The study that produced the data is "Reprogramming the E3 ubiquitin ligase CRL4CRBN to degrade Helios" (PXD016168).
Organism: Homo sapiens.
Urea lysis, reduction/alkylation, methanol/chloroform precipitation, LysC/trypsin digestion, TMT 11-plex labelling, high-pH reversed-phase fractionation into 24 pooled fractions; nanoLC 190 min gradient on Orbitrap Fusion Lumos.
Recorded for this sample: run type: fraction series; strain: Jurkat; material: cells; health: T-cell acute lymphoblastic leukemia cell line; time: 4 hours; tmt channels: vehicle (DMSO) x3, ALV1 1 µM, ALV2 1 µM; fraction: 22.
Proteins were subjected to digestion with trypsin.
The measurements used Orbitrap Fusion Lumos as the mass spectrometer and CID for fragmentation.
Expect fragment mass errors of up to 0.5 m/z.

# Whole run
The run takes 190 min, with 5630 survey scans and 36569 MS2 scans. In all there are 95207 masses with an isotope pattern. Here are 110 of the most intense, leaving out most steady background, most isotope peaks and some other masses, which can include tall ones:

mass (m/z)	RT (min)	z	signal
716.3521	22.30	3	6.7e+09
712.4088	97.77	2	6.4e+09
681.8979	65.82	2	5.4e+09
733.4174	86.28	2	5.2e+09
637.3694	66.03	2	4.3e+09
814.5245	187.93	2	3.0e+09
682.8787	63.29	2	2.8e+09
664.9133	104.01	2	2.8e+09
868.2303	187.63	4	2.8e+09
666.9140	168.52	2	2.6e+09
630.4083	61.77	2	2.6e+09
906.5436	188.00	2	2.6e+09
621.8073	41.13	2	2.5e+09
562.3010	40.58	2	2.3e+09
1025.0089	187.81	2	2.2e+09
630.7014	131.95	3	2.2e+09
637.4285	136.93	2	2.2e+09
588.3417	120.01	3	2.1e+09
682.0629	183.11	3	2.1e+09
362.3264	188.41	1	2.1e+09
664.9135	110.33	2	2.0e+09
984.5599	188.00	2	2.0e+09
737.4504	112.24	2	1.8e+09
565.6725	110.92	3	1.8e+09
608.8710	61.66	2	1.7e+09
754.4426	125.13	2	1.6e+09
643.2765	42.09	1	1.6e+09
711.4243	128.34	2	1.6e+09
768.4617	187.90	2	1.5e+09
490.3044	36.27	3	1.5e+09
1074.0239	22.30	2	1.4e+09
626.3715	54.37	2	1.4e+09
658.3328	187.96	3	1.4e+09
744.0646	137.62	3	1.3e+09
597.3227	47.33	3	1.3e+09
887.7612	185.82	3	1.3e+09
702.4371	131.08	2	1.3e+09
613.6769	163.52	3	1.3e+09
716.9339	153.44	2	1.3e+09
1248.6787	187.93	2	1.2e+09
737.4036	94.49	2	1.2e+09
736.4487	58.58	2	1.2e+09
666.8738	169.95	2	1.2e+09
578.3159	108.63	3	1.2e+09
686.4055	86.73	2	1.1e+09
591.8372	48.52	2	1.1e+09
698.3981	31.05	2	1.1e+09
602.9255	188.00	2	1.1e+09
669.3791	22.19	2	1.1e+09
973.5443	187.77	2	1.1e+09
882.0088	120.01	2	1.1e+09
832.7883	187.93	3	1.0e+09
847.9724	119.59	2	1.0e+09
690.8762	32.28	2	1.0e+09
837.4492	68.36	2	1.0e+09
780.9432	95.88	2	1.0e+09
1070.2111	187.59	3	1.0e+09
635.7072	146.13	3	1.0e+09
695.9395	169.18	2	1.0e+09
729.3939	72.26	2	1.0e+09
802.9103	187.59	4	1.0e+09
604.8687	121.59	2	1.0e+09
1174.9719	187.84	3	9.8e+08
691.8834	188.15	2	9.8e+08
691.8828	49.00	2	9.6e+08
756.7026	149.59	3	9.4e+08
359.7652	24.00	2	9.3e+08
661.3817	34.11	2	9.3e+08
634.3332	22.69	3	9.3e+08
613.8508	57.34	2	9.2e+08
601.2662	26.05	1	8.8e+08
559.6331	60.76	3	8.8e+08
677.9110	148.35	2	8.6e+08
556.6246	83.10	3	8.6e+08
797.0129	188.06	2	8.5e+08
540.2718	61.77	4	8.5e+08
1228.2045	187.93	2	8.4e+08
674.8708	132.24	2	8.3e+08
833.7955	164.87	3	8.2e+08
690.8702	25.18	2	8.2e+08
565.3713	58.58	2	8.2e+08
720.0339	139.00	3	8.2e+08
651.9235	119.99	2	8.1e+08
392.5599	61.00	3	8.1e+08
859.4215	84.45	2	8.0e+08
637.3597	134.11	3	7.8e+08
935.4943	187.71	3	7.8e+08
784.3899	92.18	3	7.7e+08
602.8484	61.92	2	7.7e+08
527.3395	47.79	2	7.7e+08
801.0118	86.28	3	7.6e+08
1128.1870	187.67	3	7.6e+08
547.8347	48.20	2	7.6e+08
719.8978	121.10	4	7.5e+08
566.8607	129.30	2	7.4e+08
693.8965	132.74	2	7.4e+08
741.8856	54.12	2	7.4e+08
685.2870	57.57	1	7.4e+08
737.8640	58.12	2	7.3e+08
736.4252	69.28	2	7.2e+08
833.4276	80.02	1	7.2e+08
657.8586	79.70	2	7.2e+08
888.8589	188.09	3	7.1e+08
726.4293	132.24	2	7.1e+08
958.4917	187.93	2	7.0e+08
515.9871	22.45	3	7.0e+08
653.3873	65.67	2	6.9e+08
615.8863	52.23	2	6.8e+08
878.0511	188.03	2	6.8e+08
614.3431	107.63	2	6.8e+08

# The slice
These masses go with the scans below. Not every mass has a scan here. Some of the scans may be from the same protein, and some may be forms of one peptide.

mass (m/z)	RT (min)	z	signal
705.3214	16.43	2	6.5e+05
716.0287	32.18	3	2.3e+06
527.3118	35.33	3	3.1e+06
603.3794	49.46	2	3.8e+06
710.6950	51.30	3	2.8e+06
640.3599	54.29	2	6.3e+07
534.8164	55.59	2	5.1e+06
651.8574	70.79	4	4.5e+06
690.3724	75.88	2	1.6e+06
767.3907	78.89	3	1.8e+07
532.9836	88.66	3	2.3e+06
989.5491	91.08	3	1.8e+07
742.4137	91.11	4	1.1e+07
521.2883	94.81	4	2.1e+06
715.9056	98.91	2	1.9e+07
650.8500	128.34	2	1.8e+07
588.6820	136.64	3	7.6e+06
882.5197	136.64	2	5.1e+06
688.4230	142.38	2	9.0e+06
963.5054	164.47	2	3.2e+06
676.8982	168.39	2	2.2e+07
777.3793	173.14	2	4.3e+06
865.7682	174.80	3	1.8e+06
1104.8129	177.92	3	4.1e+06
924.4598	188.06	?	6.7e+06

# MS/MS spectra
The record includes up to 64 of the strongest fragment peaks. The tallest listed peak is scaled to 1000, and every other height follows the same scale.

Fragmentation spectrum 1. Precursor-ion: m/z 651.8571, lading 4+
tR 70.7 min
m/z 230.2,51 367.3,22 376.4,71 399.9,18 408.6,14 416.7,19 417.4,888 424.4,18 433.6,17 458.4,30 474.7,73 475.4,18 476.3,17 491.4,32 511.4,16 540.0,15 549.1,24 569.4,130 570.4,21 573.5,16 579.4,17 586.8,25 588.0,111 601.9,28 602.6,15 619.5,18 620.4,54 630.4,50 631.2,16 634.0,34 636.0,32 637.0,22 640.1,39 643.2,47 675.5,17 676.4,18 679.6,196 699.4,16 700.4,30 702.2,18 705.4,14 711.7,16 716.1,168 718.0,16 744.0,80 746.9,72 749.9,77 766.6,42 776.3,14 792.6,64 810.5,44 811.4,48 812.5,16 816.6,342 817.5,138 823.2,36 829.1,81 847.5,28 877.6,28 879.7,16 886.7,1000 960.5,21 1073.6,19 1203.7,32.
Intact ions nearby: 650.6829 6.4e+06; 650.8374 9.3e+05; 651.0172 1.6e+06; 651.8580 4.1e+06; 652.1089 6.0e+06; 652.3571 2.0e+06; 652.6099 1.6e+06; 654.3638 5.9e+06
Suggested sequence: [TMT6plex]-HSDMFLLK[TMT6plex]PEDGREDK[TMT6plex]
Match confidence: confident
Protein: Kelch domain-containing protein 4 (KLHDC4, Q8TBB5)
Fragment matches:
b1: 367.3
y1: 376.4
y5^2: 417.4
y2: 491.4
y10^3: 549.1
b3: 569.4
b3+i: 570.4
y8^2: 588.0
y3: 620.4
y12^3: 636.0
y13^3: 679.6
b4: 700.4
b8^2: 716.1
b15^3: 744.0
y15^3: 746.9
y9^2: 766.6
y5-17: 816.6
y5-17+i: 817.5
y10^2: 823.2
b10^2: 829.1
b5: 847.5
b11-18^2: 877.6
b11^2: 886.7
b6: 960.5

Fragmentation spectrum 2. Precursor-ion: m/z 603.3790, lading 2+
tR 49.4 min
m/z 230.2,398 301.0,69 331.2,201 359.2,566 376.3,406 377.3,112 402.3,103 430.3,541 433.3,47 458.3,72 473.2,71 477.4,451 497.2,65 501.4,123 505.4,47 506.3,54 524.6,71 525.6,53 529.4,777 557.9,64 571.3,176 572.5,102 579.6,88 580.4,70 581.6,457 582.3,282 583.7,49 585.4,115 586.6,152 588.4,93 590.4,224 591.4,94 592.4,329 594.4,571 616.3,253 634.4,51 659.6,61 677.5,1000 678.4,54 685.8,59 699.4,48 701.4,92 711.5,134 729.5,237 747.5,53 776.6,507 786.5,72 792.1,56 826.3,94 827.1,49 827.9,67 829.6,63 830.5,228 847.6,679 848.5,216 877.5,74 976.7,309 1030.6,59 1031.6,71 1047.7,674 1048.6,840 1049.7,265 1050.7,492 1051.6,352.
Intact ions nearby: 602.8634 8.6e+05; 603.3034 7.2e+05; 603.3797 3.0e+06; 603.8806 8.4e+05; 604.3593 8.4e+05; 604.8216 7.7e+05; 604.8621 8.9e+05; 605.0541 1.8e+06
Suggested sequence: [TMT6plex]-EAVSLTK[TMT6plex]
Match confidence: confident
Protein: Bridge-like lipid transfer protein family member 3A (BLTP3A, Q6BDS2)
Fragment matches:
a1: 331.2
b1: 359.2
y1: 376.3
y1+i: 377.3
a2: 402.3
b2: 430.3
y2: 477.4
a3: 501.4
b3: 529.4
a4: 588.4
y3: 590.4
y3+i: 591.4
precursor-18^2: 594.4
b4: 616.3
y4-18: 659.6
y4: 677.5
y4+i: 678.4
b5-18: 711.5
b5: 729.5
y5: 776.6
y6-18: 829.6
b6: 830.5
y6: 847.6
y6+i: 848.5

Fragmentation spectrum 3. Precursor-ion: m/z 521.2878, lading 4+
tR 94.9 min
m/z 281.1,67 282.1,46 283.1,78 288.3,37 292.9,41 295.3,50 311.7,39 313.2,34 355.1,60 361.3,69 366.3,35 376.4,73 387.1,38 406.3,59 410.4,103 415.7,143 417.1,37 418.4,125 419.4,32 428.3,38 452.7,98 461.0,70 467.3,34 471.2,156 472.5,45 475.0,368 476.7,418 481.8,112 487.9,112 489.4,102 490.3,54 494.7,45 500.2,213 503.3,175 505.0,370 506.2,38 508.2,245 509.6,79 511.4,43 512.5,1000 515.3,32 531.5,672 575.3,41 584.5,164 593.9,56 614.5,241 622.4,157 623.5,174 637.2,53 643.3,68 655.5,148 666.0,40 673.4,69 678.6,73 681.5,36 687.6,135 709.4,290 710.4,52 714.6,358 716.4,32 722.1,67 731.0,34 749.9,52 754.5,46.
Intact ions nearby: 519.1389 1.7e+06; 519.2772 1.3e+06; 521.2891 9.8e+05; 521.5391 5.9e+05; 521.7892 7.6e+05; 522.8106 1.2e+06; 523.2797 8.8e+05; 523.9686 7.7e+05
Suggested sequence: [TMT6plex]-AGLLHNILPSQSTDLHH
Match confidence: confident
Protein: DNA-dependent protein kinase catalytic subunit (PRKDC, P78527)
Fragment matches:
y3: 406.3
b6^2: 418.4
b3: 471.2
b7^2: 475.0
y4-18: 503.3
b8^2: 531.5
b4: 584.5
b10-18^2: 614.5
y5: 622.4
b10^2: 623.5
b11^2: 687.6
y6: 709.4
y6+i: 710.4

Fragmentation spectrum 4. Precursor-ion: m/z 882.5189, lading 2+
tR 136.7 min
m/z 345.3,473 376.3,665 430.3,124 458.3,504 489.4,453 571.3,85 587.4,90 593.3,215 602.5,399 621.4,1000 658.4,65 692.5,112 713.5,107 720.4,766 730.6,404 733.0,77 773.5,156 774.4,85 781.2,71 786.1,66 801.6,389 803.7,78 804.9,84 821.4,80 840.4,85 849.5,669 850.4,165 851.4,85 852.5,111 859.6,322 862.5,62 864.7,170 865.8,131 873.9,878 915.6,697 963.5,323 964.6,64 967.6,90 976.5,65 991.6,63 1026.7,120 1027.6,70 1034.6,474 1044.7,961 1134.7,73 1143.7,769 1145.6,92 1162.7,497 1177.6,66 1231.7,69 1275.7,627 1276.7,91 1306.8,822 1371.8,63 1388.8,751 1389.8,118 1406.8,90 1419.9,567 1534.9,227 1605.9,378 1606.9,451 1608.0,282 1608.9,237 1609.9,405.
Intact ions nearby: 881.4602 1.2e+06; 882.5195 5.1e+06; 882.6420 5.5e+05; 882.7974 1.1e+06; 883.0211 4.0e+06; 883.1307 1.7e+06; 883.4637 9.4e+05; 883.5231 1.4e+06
Suggested sequence: [TMT6plex]-DLYVENAQLLK[TMT6plex]
Match confidence: confident
Protein: Isoform 3 of Ninein (NIN, Q8N4C6-10)
Fragment matches:
b1: 345.3
y1: 376.3
a2: 430.3
b2: 458.3
y2: 489.4
a3: 593.3
y3: 602.5
b3: 621.4
a4: 692.5
y4-17: 713.5
b4: 720.4
y4: 730.6
y5: 801.6
b5: 849.5
b5+i: 850.4
precursor-18^2: 873.9
y6: 915.6
b6: 963.5
b6+i: 964.6
y7-18: 1026.7
b7: 1034.6
y7: 1044.7
a8: 1134.7
y8: 1143.7
b8-17: 1145.6
b8: 1162.7
b9: 1275.7
b9+i: 1276.7
y9: 1306.8
b10-17: 1371.8
b10: 1388.8
b10+i: 1389.8
y10: 1419.9

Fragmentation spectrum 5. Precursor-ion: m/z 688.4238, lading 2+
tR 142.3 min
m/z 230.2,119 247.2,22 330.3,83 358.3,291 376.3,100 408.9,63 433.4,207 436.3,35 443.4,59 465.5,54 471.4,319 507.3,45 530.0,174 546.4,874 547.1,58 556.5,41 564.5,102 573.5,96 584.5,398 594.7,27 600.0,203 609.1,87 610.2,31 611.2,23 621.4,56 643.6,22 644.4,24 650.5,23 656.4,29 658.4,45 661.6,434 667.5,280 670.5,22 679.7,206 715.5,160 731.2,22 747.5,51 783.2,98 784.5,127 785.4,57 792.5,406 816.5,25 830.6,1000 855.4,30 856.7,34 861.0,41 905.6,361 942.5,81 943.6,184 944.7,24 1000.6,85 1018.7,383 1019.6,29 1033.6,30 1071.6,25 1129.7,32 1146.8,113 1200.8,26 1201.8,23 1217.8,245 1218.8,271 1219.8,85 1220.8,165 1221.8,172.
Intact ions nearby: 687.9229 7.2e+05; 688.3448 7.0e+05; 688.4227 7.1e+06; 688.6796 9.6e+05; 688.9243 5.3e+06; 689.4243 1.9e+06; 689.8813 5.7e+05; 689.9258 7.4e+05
Suggested sequence: [TMT6plex]-QLLMDLGK[TMT6plex]
Match confidence: confident
Protein: PHD finger protein 20 (PHF20, Q9BVI0)
Fragment matches:
a1: 330.3
b1: 358.3
y1: 376.3
y2: 433.4
a2: 443.4
b2: 471.4
y3: 546.4
a3: 556.5
b3: 584.5
y4-18: 643.6
y4-17: 644.4
y4: 661.6
precursor-18^2: 679.7
b4: 715.5
y5: 792.5
b5: 830.6
y6: 905.6
b6: 943.6
b6+i: 944.7
b7: 1000.6
y7: 1018.7
y7+i: 1019.6

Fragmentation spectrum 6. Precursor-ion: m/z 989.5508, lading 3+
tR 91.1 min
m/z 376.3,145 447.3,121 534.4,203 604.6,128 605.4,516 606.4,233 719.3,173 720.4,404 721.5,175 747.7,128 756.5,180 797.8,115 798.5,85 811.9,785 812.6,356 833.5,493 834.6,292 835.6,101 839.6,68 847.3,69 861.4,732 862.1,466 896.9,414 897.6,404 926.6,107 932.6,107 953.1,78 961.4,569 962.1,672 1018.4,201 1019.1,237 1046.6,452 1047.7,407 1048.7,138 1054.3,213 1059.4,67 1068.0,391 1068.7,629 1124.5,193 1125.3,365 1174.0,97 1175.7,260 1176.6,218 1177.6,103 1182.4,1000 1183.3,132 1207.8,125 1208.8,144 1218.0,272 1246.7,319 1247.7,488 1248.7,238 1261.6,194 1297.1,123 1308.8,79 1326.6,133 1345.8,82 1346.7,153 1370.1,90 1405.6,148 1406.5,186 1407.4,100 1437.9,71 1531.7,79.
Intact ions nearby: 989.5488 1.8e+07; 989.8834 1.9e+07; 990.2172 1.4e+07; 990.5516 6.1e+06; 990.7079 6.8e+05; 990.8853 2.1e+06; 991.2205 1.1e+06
Suggested sequence: [TMT6plex]-SPRPTSAPAITQGQVAEGGVLDASAK[TMT6plex]
Match confidence: confident
Protein: Protein 4.1 (EPB41, P11171)
Fragment matches:
y1: 376.3
y2: 447.3
y3: 534.4
b10^2: 604.6
y4: 605.4
y4+i: 606.4
b12^2: 719.3
y5: 720.4
y5+i: 721.5
b13^2: 747.7
b14^2: 811.9
y6: 833.5
y6+i: 834.6
b15^2: 861.4
b16^2: 896.9
b7: 926.6
y7: 932.6
b17^2: 961.4
b19^2: 1018.4
y9: 1046.6
b20^2: 1068.0
b21^2: 1124.5
y10: 1175.7
y10+i: 1176.6
b10: 1207.8
y11: 1246.7
b11: 1308.8
y12: 1345.8

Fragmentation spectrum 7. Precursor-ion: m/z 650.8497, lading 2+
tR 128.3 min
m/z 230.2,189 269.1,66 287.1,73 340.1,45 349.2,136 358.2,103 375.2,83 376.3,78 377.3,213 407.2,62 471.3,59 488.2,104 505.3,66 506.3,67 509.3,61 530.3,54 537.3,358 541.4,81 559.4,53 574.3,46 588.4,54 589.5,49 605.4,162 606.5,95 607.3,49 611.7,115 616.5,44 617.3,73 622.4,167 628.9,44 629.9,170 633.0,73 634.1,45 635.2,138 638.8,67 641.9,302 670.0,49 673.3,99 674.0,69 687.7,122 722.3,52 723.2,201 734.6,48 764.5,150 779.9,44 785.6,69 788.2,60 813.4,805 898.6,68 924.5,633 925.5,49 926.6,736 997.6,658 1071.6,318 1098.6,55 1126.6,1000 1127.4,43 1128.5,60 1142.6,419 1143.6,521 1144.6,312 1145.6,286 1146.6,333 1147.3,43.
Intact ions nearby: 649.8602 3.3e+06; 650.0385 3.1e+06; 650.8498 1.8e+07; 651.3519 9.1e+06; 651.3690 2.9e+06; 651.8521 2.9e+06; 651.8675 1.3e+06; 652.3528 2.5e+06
Suggested sequence: [TMT6plex]-FC[Carbamidomethyl]LYLAER
Match confidence: confident
Protein: Kinetochore-associated protein 1 (KNTC1, P50748)
Fragment matches:
y2-17: 287.1
a1: 349.2
y3-17: 358.2
y3: 375.2
b1: 377.3
y4-17: 471.3
y4: 488.2
a2: 509.3
b2: 537.3
a3: 622.4
precursor-18^2: 641.9
y6: 764.5
a4: 785.6
b4: 813.4
a5: 898.6
y7: 924.5
y7+i: 925.5
b5: 926.6
b6: 997.6
b7: 1126.6

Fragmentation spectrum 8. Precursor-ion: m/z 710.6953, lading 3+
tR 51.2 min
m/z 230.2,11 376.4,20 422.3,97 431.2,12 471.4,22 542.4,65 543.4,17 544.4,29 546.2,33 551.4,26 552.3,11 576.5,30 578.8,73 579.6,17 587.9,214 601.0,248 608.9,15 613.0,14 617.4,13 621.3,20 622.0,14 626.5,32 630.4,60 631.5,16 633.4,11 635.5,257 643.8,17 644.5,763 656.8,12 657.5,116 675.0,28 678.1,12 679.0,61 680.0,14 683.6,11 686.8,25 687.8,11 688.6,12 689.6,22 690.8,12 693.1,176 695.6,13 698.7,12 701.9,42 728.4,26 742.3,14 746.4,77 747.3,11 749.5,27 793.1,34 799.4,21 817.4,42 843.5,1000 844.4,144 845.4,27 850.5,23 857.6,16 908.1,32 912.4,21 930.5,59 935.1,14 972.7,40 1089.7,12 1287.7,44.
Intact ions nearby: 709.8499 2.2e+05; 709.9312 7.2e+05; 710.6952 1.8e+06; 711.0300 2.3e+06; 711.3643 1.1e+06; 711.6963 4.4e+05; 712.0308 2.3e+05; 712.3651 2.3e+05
Suggested sequence: GEEDDSLAIK[TMT6plex]PPQQMSR
Match confidence: confident
Protein: Cyclin-dependent kinase 11A (CDK11A, Q9UQ88) (or a close relative)
Fragment matches:
y7^2: 422.3
b5: 546.2
y8^2: 601.0
b10-18^2: 635.5
b10^2: 644.5
y9^2: 657.5
y10^2 or b11^2: 693.1
y11^2: 749.5
y12^2: 793.1
b8-18: 799.4
b8: 817.4
y7: 843.5
y7+i: 844.4
y13^2: 850.5
y14^2: 908.1
b9-18: 912.4
b9: 930.5
y15^2: 972.7
b10: 1287.7

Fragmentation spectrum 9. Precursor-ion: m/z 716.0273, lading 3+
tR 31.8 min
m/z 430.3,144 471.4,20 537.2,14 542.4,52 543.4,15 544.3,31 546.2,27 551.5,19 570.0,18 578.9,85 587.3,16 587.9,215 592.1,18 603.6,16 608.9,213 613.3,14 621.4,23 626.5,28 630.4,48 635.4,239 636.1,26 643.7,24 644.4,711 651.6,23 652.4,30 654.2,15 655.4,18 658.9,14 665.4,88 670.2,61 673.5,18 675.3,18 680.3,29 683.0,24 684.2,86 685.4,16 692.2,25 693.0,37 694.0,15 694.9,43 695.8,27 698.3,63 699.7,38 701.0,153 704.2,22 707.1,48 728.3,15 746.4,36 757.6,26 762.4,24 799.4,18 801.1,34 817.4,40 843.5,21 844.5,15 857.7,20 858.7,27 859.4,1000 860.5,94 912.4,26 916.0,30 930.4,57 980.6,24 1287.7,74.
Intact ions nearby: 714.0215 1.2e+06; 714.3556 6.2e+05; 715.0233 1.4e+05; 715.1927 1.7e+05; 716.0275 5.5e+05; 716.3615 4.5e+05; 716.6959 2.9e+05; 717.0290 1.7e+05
Against scan 8, this peptide measures about 16.00 Da heavier. The peaks in common include that scan's b5, b8, b9, b10 and b10^2. Moved by the same mass, divided by the ion's charge: that scan's y7 to 859.4, y7^2 to 430.3, y8^2 to 608.9, y11^2 to 757.6, y12^2 to 801.1.
Suggested sequence: GEEDDSLAIK[TMT6plex]PPQQM[Oxidation]SR
Match confidence: confident
Protein: Cyclin-dependent kinase 11A (CDK11A, Q9UQ88) (or a close relative)
Fragment matches:
y7^2: 430.3
b5: 546.2
y8^2: 608.9
b10-18^2: 635.4
b10^2: 644.4
y5 or y9^2: 665.4
b11-18^2 or b11-17^2: 684.2
y10^2: 701.0
b7: 746.4
y11^2: 757.6
y6: 762.4
y12^2: 801.1
b8: 817.4
y13^2: 858.7
y7: 859.4
y7+i: 860.5
y14^2: 916.0
b9: 930.4
y15^2: 980.6
b10: 1287.7

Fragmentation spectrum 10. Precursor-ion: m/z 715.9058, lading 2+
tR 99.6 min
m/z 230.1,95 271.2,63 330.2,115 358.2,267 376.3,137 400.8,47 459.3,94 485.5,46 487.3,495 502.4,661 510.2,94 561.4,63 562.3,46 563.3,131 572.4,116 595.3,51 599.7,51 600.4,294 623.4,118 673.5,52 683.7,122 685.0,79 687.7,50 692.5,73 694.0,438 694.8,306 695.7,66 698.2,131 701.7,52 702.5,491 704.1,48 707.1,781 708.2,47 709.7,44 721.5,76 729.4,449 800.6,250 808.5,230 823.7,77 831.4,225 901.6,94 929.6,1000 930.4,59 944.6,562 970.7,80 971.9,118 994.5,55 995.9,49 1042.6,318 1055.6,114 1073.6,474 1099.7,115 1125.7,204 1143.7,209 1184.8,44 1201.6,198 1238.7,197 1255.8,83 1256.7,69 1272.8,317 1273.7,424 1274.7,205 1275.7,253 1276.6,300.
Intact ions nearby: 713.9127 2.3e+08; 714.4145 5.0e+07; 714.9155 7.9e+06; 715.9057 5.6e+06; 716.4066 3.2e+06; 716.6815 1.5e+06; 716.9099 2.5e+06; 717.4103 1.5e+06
Suggested sequence: [TMT6plex]-QELEAELTLR
Match confidence: confident
Protein: Kinetochore-associated protein 1 (KNTC1, P50748)
Fragment matches:
y2-17: 271.2
a1: 330.2
b1: 358.2
a2: 459.3
y4-17: 485.5
b2: 487.3
y4: 502.4
a3: 572.4
b3: 600.4
y6: 702.5
precursor-18^2: 707.1
b4: 729.4
b5: 800.6
y7: 831.4
b6: 929.6
b6+i: 930.4
y8: 944.6
b7: 1042.6
y9-18: 1055.6
y9: 1073.6
b8-18: 1125.7
b8: 1143.7
b9-18: 1238.7

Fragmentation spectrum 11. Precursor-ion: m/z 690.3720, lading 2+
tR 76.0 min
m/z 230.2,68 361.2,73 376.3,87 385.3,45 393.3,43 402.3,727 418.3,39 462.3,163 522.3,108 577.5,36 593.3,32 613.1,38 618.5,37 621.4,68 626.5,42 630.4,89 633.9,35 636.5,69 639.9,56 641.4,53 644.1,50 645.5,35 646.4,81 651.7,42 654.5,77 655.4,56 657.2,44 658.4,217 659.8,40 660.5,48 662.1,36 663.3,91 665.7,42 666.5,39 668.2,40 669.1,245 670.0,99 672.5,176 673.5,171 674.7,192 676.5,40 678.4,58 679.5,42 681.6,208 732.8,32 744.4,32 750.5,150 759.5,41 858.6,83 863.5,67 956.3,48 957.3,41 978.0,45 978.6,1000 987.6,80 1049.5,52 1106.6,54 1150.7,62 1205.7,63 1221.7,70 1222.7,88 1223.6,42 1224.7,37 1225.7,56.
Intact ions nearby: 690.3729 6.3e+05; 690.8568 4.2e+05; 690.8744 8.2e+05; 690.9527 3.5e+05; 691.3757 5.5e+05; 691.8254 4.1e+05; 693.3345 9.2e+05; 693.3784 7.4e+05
Suggested sequence: [TMT6plex]-YEVELDAGVR
Match confidence: confident
Protein: Solute carrier organic anion transporter family member 4A1 (SLCO4A1, Q96BD0)
Fragment matches:
y4-17: 385.3
b1: 393.3
y4: 402.3
b2: 522.3
a3: 593.3
b3: 621.4
y6: 630.4
precursor-18^2: 681.6
b4: 750.5
y7: 759.5
y8: 858.6
b5: 863.5
b6: 978.6
y9: 987.6
b7: 1049.5
b8: 1106.6
b9: 1205.7

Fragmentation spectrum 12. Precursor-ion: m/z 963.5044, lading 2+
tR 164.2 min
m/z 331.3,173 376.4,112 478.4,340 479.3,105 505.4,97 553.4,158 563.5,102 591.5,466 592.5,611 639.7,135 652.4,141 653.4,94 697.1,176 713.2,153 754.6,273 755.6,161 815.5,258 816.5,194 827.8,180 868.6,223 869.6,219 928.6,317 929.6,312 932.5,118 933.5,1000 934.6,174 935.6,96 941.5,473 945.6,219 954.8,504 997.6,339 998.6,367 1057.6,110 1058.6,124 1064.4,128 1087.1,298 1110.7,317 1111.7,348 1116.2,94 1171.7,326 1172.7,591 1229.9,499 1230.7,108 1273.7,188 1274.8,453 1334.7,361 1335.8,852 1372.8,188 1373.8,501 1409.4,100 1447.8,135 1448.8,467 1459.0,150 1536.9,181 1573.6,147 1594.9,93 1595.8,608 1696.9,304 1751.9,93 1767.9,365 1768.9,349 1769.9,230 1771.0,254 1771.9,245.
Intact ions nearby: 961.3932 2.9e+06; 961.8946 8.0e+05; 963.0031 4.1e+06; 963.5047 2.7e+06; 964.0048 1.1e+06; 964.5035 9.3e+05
Suggested sequence: [TMT6plex]-TFLYN[Deamidated]ELYVYNTR
Match confidence: tentative
Other possibilities: [TMT6plex]-TFLYNELYVYNTR as its M+1 isotope (doubtful)
Protein: Kelch domain-containing protein 4 (KLHDC4, Q8TBB5)
Fragment matches for the first candidate:
b1: 331.3
b2: 478.4
b2+i: 479.3
y4: 553.4
a3: 563.5
b3: 591.5
y5: 652.4
b4: 754.6
b4+i: 755.6
y6: 815.5
b5: 869.6
y7: 928.6
precursor-18^2: 954.8
b6: 998.6
y8: 1057.6
b7: 1111.7
y9: 1172.7
b8: 1274.8
y10: 1335.8
b9: 1373.8
y11: 1448.8
b10: 1536.9
y12: 1595.8
b12: 1751.9

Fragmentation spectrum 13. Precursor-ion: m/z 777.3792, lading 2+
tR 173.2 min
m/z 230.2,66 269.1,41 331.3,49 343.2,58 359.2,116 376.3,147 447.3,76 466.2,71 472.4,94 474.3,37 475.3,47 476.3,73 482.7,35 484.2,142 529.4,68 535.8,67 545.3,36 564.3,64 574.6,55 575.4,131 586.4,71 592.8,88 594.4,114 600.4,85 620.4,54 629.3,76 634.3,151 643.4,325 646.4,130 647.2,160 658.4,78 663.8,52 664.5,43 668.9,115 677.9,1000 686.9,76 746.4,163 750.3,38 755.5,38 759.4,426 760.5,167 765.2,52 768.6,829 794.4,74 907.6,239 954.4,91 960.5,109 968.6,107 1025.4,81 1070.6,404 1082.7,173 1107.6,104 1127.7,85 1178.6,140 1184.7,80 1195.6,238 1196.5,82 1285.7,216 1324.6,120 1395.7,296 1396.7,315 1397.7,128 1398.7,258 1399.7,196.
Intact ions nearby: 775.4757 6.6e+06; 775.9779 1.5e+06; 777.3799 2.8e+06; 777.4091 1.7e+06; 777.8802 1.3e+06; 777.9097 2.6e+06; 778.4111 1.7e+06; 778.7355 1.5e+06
Suggested sequence: [TMT6plex]-LSVAC[Carbamidomethyl]FYGGTSY
Match confidence: confident
Protein: ATP-dependent RNA helicase DDX50 (DDX50, Q9BQ39)
Fragment matches:
y2: 269.1
b1: 343.2
y5-18: 466.2
y5: 484.2
b3: 529.4
b4: 600.4
y6-18: 629.3
y6: 647.2
b5: 760.5
precursor-18^2: 768.6
y7: 794.4
b6: 907.6
y8: 954.4
y9: 1025.4
b7: 1070.6
b8: 1127.7
b9: 1184.7
b10: 1285.7

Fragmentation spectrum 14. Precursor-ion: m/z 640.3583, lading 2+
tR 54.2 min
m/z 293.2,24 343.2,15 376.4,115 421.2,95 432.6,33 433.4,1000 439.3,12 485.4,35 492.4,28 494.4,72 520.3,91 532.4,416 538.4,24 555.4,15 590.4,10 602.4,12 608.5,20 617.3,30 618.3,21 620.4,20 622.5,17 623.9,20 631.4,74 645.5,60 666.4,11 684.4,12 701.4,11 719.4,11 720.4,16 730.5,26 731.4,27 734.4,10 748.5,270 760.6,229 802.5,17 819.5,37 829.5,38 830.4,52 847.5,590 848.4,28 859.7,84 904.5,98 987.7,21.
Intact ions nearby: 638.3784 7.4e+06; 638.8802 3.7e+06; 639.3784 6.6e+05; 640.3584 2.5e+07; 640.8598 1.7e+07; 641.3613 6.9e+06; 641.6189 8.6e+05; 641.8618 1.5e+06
Suggested sequence: YEQVDLVGK[TMT6plex]
Match confidence: confident
Protein: ATP-dependent RNA helicase DDX50 (DDX50, Q9BQ39)
Fragment matches:
b2: 293.2
y1: 376.4
b3: 421.2
y2: 433.4
y7-18^2: 485.4
a4: 492.4
y7^2: 494.4
b4: 520.3
y3: 532.4
b5-18: 617.3
precursor-18^2: 631.4
y4: 645.5
b6-18: 730.5
b6-17: 731.4
b6: 748.5
y5: 760.6
a7: 819.5
b7-18: 829.5
b7-17: 830.4
b7: 847.5
b7+i: 848.4
y6: 859.7
b8: 904.5
y7: 987.7

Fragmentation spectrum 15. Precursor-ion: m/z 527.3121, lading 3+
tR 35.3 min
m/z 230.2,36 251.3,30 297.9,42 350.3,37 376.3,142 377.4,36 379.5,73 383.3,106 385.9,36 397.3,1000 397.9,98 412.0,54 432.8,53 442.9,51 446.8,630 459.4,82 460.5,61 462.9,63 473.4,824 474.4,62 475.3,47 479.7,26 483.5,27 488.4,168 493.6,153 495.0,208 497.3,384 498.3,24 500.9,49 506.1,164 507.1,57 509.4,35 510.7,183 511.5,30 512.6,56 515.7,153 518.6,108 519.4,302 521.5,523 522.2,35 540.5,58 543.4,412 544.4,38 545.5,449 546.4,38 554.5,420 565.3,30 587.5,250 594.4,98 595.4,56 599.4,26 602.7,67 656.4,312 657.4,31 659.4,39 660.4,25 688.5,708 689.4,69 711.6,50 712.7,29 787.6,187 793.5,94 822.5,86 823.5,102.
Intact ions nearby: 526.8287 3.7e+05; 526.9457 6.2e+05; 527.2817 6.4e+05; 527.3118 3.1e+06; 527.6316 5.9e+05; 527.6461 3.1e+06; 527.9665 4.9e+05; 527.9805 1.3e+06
Suggested sequence: [TMT6plex]-SPEIHVTNPK[TMT6plex]
Match confidence: confident
Protein: SLAM family member 6 (SLAMF6, Q96DU3)
Fragment matches:
y1: 376.3
y1+i: 377.4
b5^2: 397.3
b6^2: 446.8
y6^2: 462.9
y2: 473.4
y2+i: 474.4
b7-18^2: 488.4
b7^2: 497.3
y7^2: 519.4
precursor-18^3: 521.5
b3: 543.4
b3+i: 544.4
b8-18^2: 545.5
b8^2: 554.5
y3: 587.5
b4: 656.4
b4+i: 657.4
y4: 688.5
y4+i: 689.4
y5: 787.6
b5: 793.5

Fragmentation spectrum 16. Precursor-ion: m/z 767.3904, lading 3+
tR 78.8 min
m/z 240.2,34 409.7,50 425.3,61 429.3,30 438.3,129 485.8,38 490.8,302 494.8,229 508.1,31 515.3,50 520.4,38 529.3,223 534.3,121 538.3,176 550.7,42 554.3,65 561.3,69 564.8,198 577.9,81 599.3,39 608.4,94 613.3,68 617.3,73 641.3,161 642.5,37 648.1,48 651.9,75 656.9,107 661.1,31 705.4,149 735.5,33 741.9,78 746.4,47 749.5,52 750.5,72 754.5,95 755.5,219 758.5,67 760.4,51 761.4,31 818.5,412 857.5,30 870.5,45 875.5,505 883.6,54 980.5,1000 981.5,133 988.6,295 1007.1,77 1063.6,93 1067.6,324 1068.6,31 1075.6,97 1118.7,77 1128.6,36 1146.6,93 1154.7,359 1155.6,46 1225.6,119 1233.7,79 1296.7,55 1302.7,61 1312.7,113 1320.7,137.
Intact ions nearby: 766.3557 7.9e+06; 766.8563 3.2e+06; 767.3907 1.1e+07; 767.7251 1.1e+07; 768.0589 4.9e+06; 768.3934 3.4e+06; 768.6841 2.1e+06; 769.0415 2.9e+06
Suggested sequence: [TMT6plex]-SEDSGIGLSASSPELSEHLR
Match confidence: confident
Protein: Protein DOP1B (DOP1B, Q9Y3R5)
Fragment matches:
y3: 425.3
y12^3 or b7^2: 438.3
y8^2: 490.8
b8^2: 494.8
y9^2: 534.3
b9^2: 538.3
y4: 554.3
b3: 561.3
b10-18^2: 564.8
y10^2: 577.9
b11-18^2: 608.4
b11^2: 617.3
y5: 641.3
y5+i: 642.5
b12-18^2: 651.9
y12^2: 656.9
b5: 705.4
y14^2: 741.9
y6: 754.5
b6: 818.5
b7-18: 857.5
y17^2: 870.5
b7: 875.5
y7: 883.6
y8: 980.5
y8+i: 981.5
b8: 988.6
b18^2: 1007.1
b19^2: 1063.6
y9: 1067.6
y9+i: 1068.6
b9: 1075.6
b10-18: 1128.6
b10: 1146.6
y10: 1154.7
y10+i: 1155.6
y11: 1225.6
b11: 1233.7
b12-18: 1302.7
y12: 1312.7
b12: 1320.7

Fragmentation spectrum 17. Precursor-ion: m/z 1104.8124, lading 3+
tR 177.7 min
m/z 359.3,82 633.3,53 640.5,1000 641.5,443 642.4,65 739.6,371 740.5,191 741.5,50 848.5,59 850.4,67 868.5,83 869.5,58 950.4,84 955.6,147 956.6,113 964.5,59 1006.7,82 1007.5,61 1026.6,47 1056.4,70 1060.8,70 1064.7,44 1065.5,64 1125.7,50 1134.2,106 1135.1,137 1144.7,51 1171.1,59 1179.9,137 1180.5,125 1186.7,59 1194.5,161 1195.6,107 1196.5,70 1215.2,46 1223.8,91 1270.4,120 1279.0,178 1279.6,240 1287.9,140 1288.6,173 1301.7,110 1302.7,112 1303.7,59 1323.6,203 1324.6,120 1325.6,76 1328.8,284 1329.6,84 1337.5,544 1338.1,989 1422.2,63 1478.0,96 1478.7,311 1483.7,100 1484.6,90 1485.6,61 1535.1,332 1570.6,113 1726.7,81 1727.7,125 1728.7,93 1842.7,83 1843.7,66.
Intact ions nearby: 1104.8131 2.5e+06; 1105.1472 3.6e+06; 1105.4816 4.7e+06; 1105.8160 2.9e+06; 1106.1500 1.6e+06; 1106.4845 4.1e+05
Suggested sequence: [TMT6plex]-C[Carbamidomethyl]DQGC[Carbamidomethyl]NTEEC[Carbamidomethyl]GWDGLDC[Carbamidomethyl]ASEVPALLAR
Match confidence: confident
Protein: Neurogenic locus notch homolog protein 3 (NOTCH3, Q9UM47)
Fragment matches:
y3: 359.3
b3: 633.3
y6: 640.5
y6+i: 641.5
y7: 739.6
y7+i: 740.5
b5: 850.4
y8: 868.5
y8+i: 869.5
y9: 955.6
y9+i: 956.6
b6: 964.5
b15^2: 1006.7
y10: 1026.6
b7: 1065.5
b17-18^2: 1135.1
b18^2: 1179.9
y11: 1186.7
b8: 1194.5
b8+i: 1195.6
b20^2: 1287.9
y12: 1301.7
y12+i: 1302.7
b9: 1323.6
b9+i: 1324.6
b21^2: 1337.5
b24^2: 1478.0
b10: 1483.7
b10+i: 1484.6
b12: 1726.7

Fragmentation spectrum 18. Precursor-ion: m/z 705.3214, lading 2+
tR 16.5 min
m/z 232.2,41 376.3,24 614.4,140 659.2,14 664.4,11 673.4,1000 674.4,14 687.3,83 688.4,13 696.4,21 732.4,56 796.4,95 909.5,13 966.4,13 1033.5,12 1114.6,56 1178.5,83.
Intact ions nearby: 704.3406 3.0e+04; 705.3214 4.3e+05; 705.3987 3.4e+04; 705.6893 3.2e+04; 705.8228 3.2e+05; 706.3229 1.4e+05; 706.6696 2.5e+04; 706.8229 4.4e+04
Suggested sequence: [TMT6plex]-M[Oxidation]SGC[Carbamidomethyl]DLGPDGR
Match confidence: confident
Protein: HLA class I histocompatibility antigen, C alpha chain (HLA-C, P10321)
Fragment matches:
y2: 232.2
y6: 614.4
precursor-18^2: 696.4
b5: 796.4
b6: 909.5
b7: 966.4
y10: 1033.5
b9: 1178.5

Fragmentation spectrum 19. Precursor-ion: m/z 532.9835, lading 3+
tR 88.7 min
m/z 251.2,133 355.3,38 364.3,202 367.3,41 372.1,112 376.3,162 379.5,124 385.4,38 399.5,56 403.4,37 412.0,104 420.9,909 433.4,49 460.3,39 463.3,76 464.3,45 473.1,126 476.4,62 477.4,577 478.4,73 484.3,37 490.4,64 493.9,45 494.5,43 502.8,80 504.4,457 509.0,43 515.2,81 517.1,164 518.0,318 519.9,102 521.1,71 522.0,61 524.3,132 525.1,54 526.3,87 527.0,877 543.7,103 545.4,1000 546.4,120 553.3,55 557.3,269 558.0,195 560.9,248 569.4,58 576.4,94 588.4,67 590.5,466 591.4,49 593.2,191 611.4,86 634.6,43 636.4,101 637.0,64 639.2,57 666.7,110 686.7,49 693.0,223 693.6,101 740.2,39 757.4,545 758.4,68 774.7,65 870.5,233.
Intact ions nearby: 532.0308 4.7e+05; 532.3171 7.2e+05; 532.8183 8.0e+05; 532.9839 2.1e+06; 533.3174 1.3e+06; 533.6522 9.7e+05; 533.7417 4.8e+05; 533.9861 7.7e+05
Suggested sequence: [TMT6plex]-SLDPDLHLTK[TMT6plex]
Match confidence: confident
Protein: Solute carrier family 2, facilitated glucose transporter member 6 (SLC2A6, Q9UGQ3)
Fragment matches:
y4^2: 364.3
y1: 376.3
b5^2: 379.5
y5-18^2: 412.0
y5^2: 420.9
y2: 477.4
b7^2: 504.4
y7-18^2: 518.0
y7^2: 527.0
b3: 545.4
b3+i: 546.4
b8^2: 560.9
y3: 590.5
y3+i: 591.4
b9^2: 611.4
b5: 757.4
b5+i: 758.4
b6: 870.5

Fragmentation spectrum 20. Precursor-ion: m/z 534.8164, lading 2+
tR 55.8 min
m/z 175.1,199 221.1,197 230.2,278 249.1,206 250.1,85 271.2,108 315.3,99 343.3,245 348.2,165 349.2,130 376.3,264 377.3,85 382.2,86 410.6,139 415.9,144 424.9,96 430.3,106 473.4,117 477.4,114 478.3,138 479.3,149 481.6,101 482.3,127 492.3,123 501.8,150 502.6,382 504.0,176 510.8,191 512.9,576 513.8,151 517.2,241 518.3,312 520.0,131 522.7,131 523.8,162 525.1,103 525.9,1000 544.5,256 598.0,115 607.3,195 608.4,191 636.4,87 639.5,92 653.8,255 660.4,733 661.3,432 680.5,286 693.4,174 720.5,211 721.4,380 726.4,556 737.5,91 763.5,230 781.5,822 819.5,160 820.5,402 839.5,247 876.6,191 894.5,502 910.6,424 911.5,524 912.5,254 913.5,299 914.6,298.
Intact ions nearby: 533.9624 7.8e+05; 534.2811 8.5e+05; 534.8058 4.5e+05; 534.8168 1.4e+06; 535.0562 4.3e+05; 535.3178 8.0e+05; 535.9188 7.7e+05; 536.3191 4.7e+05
Suggested sequence: [TMT6plex]-LSSYTLR
Match confidence: confident
Protein: SLAM family member 6 (SLAMF6, Q96DU3)
Fragment matches:
y1: 175.1
y2-17: 271.2
a1: 315.3
b1: 343.3
b2: 430.3
b3: 517.2
precursor-18^2: 525.9
y5: 639.5
b4: 680.5
y6: 726.4
b5-18: 763.5
b5: 781.5
b6-18: 876.6
b6: 894.5

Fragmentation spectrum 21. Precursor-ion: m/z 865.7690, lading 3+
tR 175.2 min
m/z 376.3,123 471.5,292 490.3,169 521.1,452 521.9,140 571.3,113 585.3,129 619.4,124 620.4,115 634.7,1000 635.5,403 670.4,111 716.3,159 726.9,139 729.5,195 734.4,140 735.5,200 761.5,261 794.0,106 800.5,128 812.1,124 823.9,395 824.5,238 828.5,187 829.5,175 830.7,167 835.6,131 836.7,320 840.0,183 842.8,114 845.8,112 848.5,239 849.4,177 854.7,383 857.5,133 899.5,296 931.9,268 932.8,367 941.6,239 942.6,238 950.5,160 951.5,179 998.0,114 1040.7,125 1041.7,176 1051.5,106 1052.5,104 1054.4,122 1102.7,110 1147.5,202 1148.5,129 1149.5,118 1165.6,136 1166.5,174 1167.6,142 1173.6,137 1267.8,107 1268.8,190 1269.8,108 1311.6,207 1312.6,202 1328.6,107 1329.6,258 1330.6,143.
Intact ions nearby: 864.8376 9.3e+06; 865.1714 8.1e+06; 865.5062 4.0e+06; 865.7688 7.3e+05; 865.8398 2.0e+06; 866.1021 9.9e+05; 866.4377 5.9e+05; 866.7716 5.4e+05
Suggested sequence: [TMT6plex]-LNNVTGIVQVYNTDTDEWER
Match confidence: confident
Protein: Kelch-like protein 26 (KLHL26, Q53HC5)
Fragment matches:
y3: 490.3
b8^2: 521.1
b3: 571.3
y4: 619.4
b10^2: 634.7
b4: 670.4
y5-18 or b11^2: 716.3
y5: 734.4
b13^2: 823.9
b6: 828.5
b7: 941.6
y7: 950.5
b8: 1040.7
y8: 1051.5
y9-18: 1147.5
y9-18+i: 1148.5
y9: 1165.6
b10: 1267.8
y10: 1328.6

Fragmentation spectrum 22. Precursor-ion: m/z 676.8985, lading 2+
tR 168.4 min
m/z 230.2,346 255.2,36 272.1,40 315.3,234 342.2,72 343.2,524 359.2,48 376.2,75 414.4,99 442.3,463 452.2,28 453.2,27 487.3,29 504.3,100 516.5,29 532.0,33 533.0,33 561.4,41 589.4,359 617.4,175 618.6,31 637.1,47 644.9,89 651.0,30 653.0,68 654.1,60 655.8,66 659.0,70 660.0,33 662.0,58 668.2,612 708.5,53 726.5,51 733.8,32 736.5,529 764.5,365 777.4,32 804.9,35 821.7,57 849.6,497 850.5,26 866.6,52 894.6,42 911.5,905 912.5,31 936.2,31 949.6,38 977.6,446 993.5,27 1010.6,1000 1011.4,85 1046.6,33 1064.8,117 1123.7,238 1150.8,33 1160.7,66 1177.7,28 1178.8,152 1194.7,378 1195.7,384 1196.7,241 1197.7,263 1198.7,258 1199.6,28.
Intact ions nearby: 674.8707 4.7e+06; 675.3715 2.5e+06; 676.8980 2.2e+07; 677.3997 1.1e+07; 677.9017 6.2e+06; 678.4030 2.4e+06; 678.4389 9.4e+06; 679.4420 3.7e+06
Suggested sequence: [TMT6plex]-LVFFLQSNR
Match confidence: confident
Protein: Kelch-like protein 26 (KLHL26, Q53HC5)
Fragment matches:
y2-17: 272.1
a1: 315.3
b1: 343.2
y3-17: 359.2
y3: 376.2
a2: 414.4
b2: 442.3
y4-17: 487.3
y4: 504.3
a3: 561.4
b3: 589.4
y5: 617.4
y5+i: 618.6
precursor-18^2: 668.2
a4: 708.5
b4: 736.5
y6: 764.5
a5: 821.7
b5: 849.6
b5+i: 850.5
y7: 911.5
y7+i: 912.5
b6: 977.6
y8-17: 993.5
y8: 1010.6
y8+i: 1011.4
b7-18: 1046.6
b7: 1064.8
a8: 1150.8
b8-18: 1160.7
b8: 1178.8

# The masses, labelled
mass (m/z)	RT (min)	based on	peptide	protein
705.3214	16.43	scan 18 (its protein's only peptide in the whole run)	[TMT6plex]-M[Oxidation]SGC[Carbamidomethyl]DLGPDGR	HLA-C (rests on one peptide)
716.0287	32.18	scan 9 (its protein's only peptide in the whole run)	GEEDDSLAIK[TMT6plex]PPQQM[Oxidation]SR	CDK11A (or a close relative) (rests on one peptide)
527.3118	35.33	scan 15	[TMT6plex]-SPEIHVTNPK[TMT6plex]	SLAMF6
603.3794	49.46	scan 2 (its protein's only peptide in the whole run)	[TMT6plex]-EAVSLTK[TMT6plex]	BLTP3A (rests on one peptide)
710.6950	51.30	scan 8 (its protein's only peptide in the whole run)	GEEDDSLAIK[TMT6plex]PPQQMSR	CDK11A (or a close relative) (rests on one peptide)
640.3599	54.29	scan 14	YEQVDLVGK[TMT6plex]	DDX50
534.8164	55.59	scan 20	[TMT6plex]-LSSYTLR	SLAMF6
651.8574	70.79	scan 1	[TMT6plex]-HSDMFLLK[TMT6plex]PEDGREDK[TMT6plex]	KLHDC4
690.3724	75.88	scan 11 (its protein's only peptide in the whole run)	[TMT6plex]-YEVELDAGVR	SLCO4A1 (rests on one peptide)
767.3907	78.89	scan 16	[TMT6plex]-SEDSGIGLSASSPELSEHLR	DOP1B
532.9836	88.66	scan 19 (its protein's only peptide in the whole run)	[TMT6plex]-SLDPDLHLTK[TMT6plex]	SLC2A6 (rests on one peptide)
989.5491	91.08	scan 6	[TMT6plex]-SPRPTSAPAITQGQVAEGGVLDASAK[TMT6plex]	EPB41
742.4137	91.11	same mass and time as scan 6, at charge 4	[TMT6plex]-SPRPTSAPAITQGQVAEGGVLDASAK[TMT6plex]	EPB41
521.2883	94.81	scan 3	[TMT6plex]-AGLLHNILPSQSTDLHH	PRKDC
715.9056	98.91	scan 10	[TMT6plex]-QELEAELTLR	KNTC1
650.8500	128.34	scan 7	[TMT6plex]-FC[Carbamidomethyl]LYLAER	KNTC1
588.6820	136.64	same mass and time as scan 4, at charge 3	[TMT6plex]-DLYVENAQLLK[TMT6plex]	NIN
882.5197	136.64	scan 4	[TMT6plex]-DLYVENAQLLK[TMT6plex]	NIN
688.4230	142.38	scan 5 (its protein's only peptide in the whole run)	[TMT6plex]-QLLMDLGK[TMT6plex]	PHF20 (rests on one peptide)
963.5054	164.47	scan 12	[TMT6plex]-TFLYN[Deamidated]ELYVYNTR (uncertain)	KLHDC4
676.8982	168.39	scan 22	[TMT6plex]-LVFFLQSNR	KLHL26
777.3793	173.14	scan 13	[TMT6plex]-LSVAC[Carbamidomethyl]FYGGTSY	DDX50
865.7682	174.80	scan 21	[TMT6plex]-LNNVTGIVQVYNTDTDEWER	KLHL26
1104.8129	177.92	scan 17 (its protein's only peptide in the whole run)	[TMT6plex]-C[Carbamidomethyl]DQGC[Carbamidomethyl]NTEEC[Carbamidomethyl]GWDGLDC[Carbamidomethyl]ASEVPALLAR	NOTCH3 (rests on one peptide)
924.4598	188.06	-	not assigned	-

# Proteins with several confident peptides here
- Scans 1 and 12: 2 peptides of Kelch domain-containing protein 4 (KLHDC4, Q8TBB5). These scans cover residues 91-103 and 265-280 of its 520 residues.
- Scans 7 and 10: 2 peptides of Kinetochore-associated protein 1 (KNTC1, P50748). These scans cover residues 1064-1073 and 1710-1717 of its 2209 residues.
- Scans 13 and 14: 2 peptides of ATP-dependent RNA helicase DDX50 (DDX50, Q9BQ39). These scans cover residues 238-249 and 345-353 of its 737 residues.
- Scans 15 and 20: 2 peptides of SLAM family member 6 (SLAMF6, Q96DU3). These scans cover residues 72-81 and 119-125 of its 332 residues.
- Scans 21 and 22: 2 peptides of Kelch-like protein 26 (KLHL26, Q53HC5). These scans cover residues 209-217 and 571-590 of its 615 residues.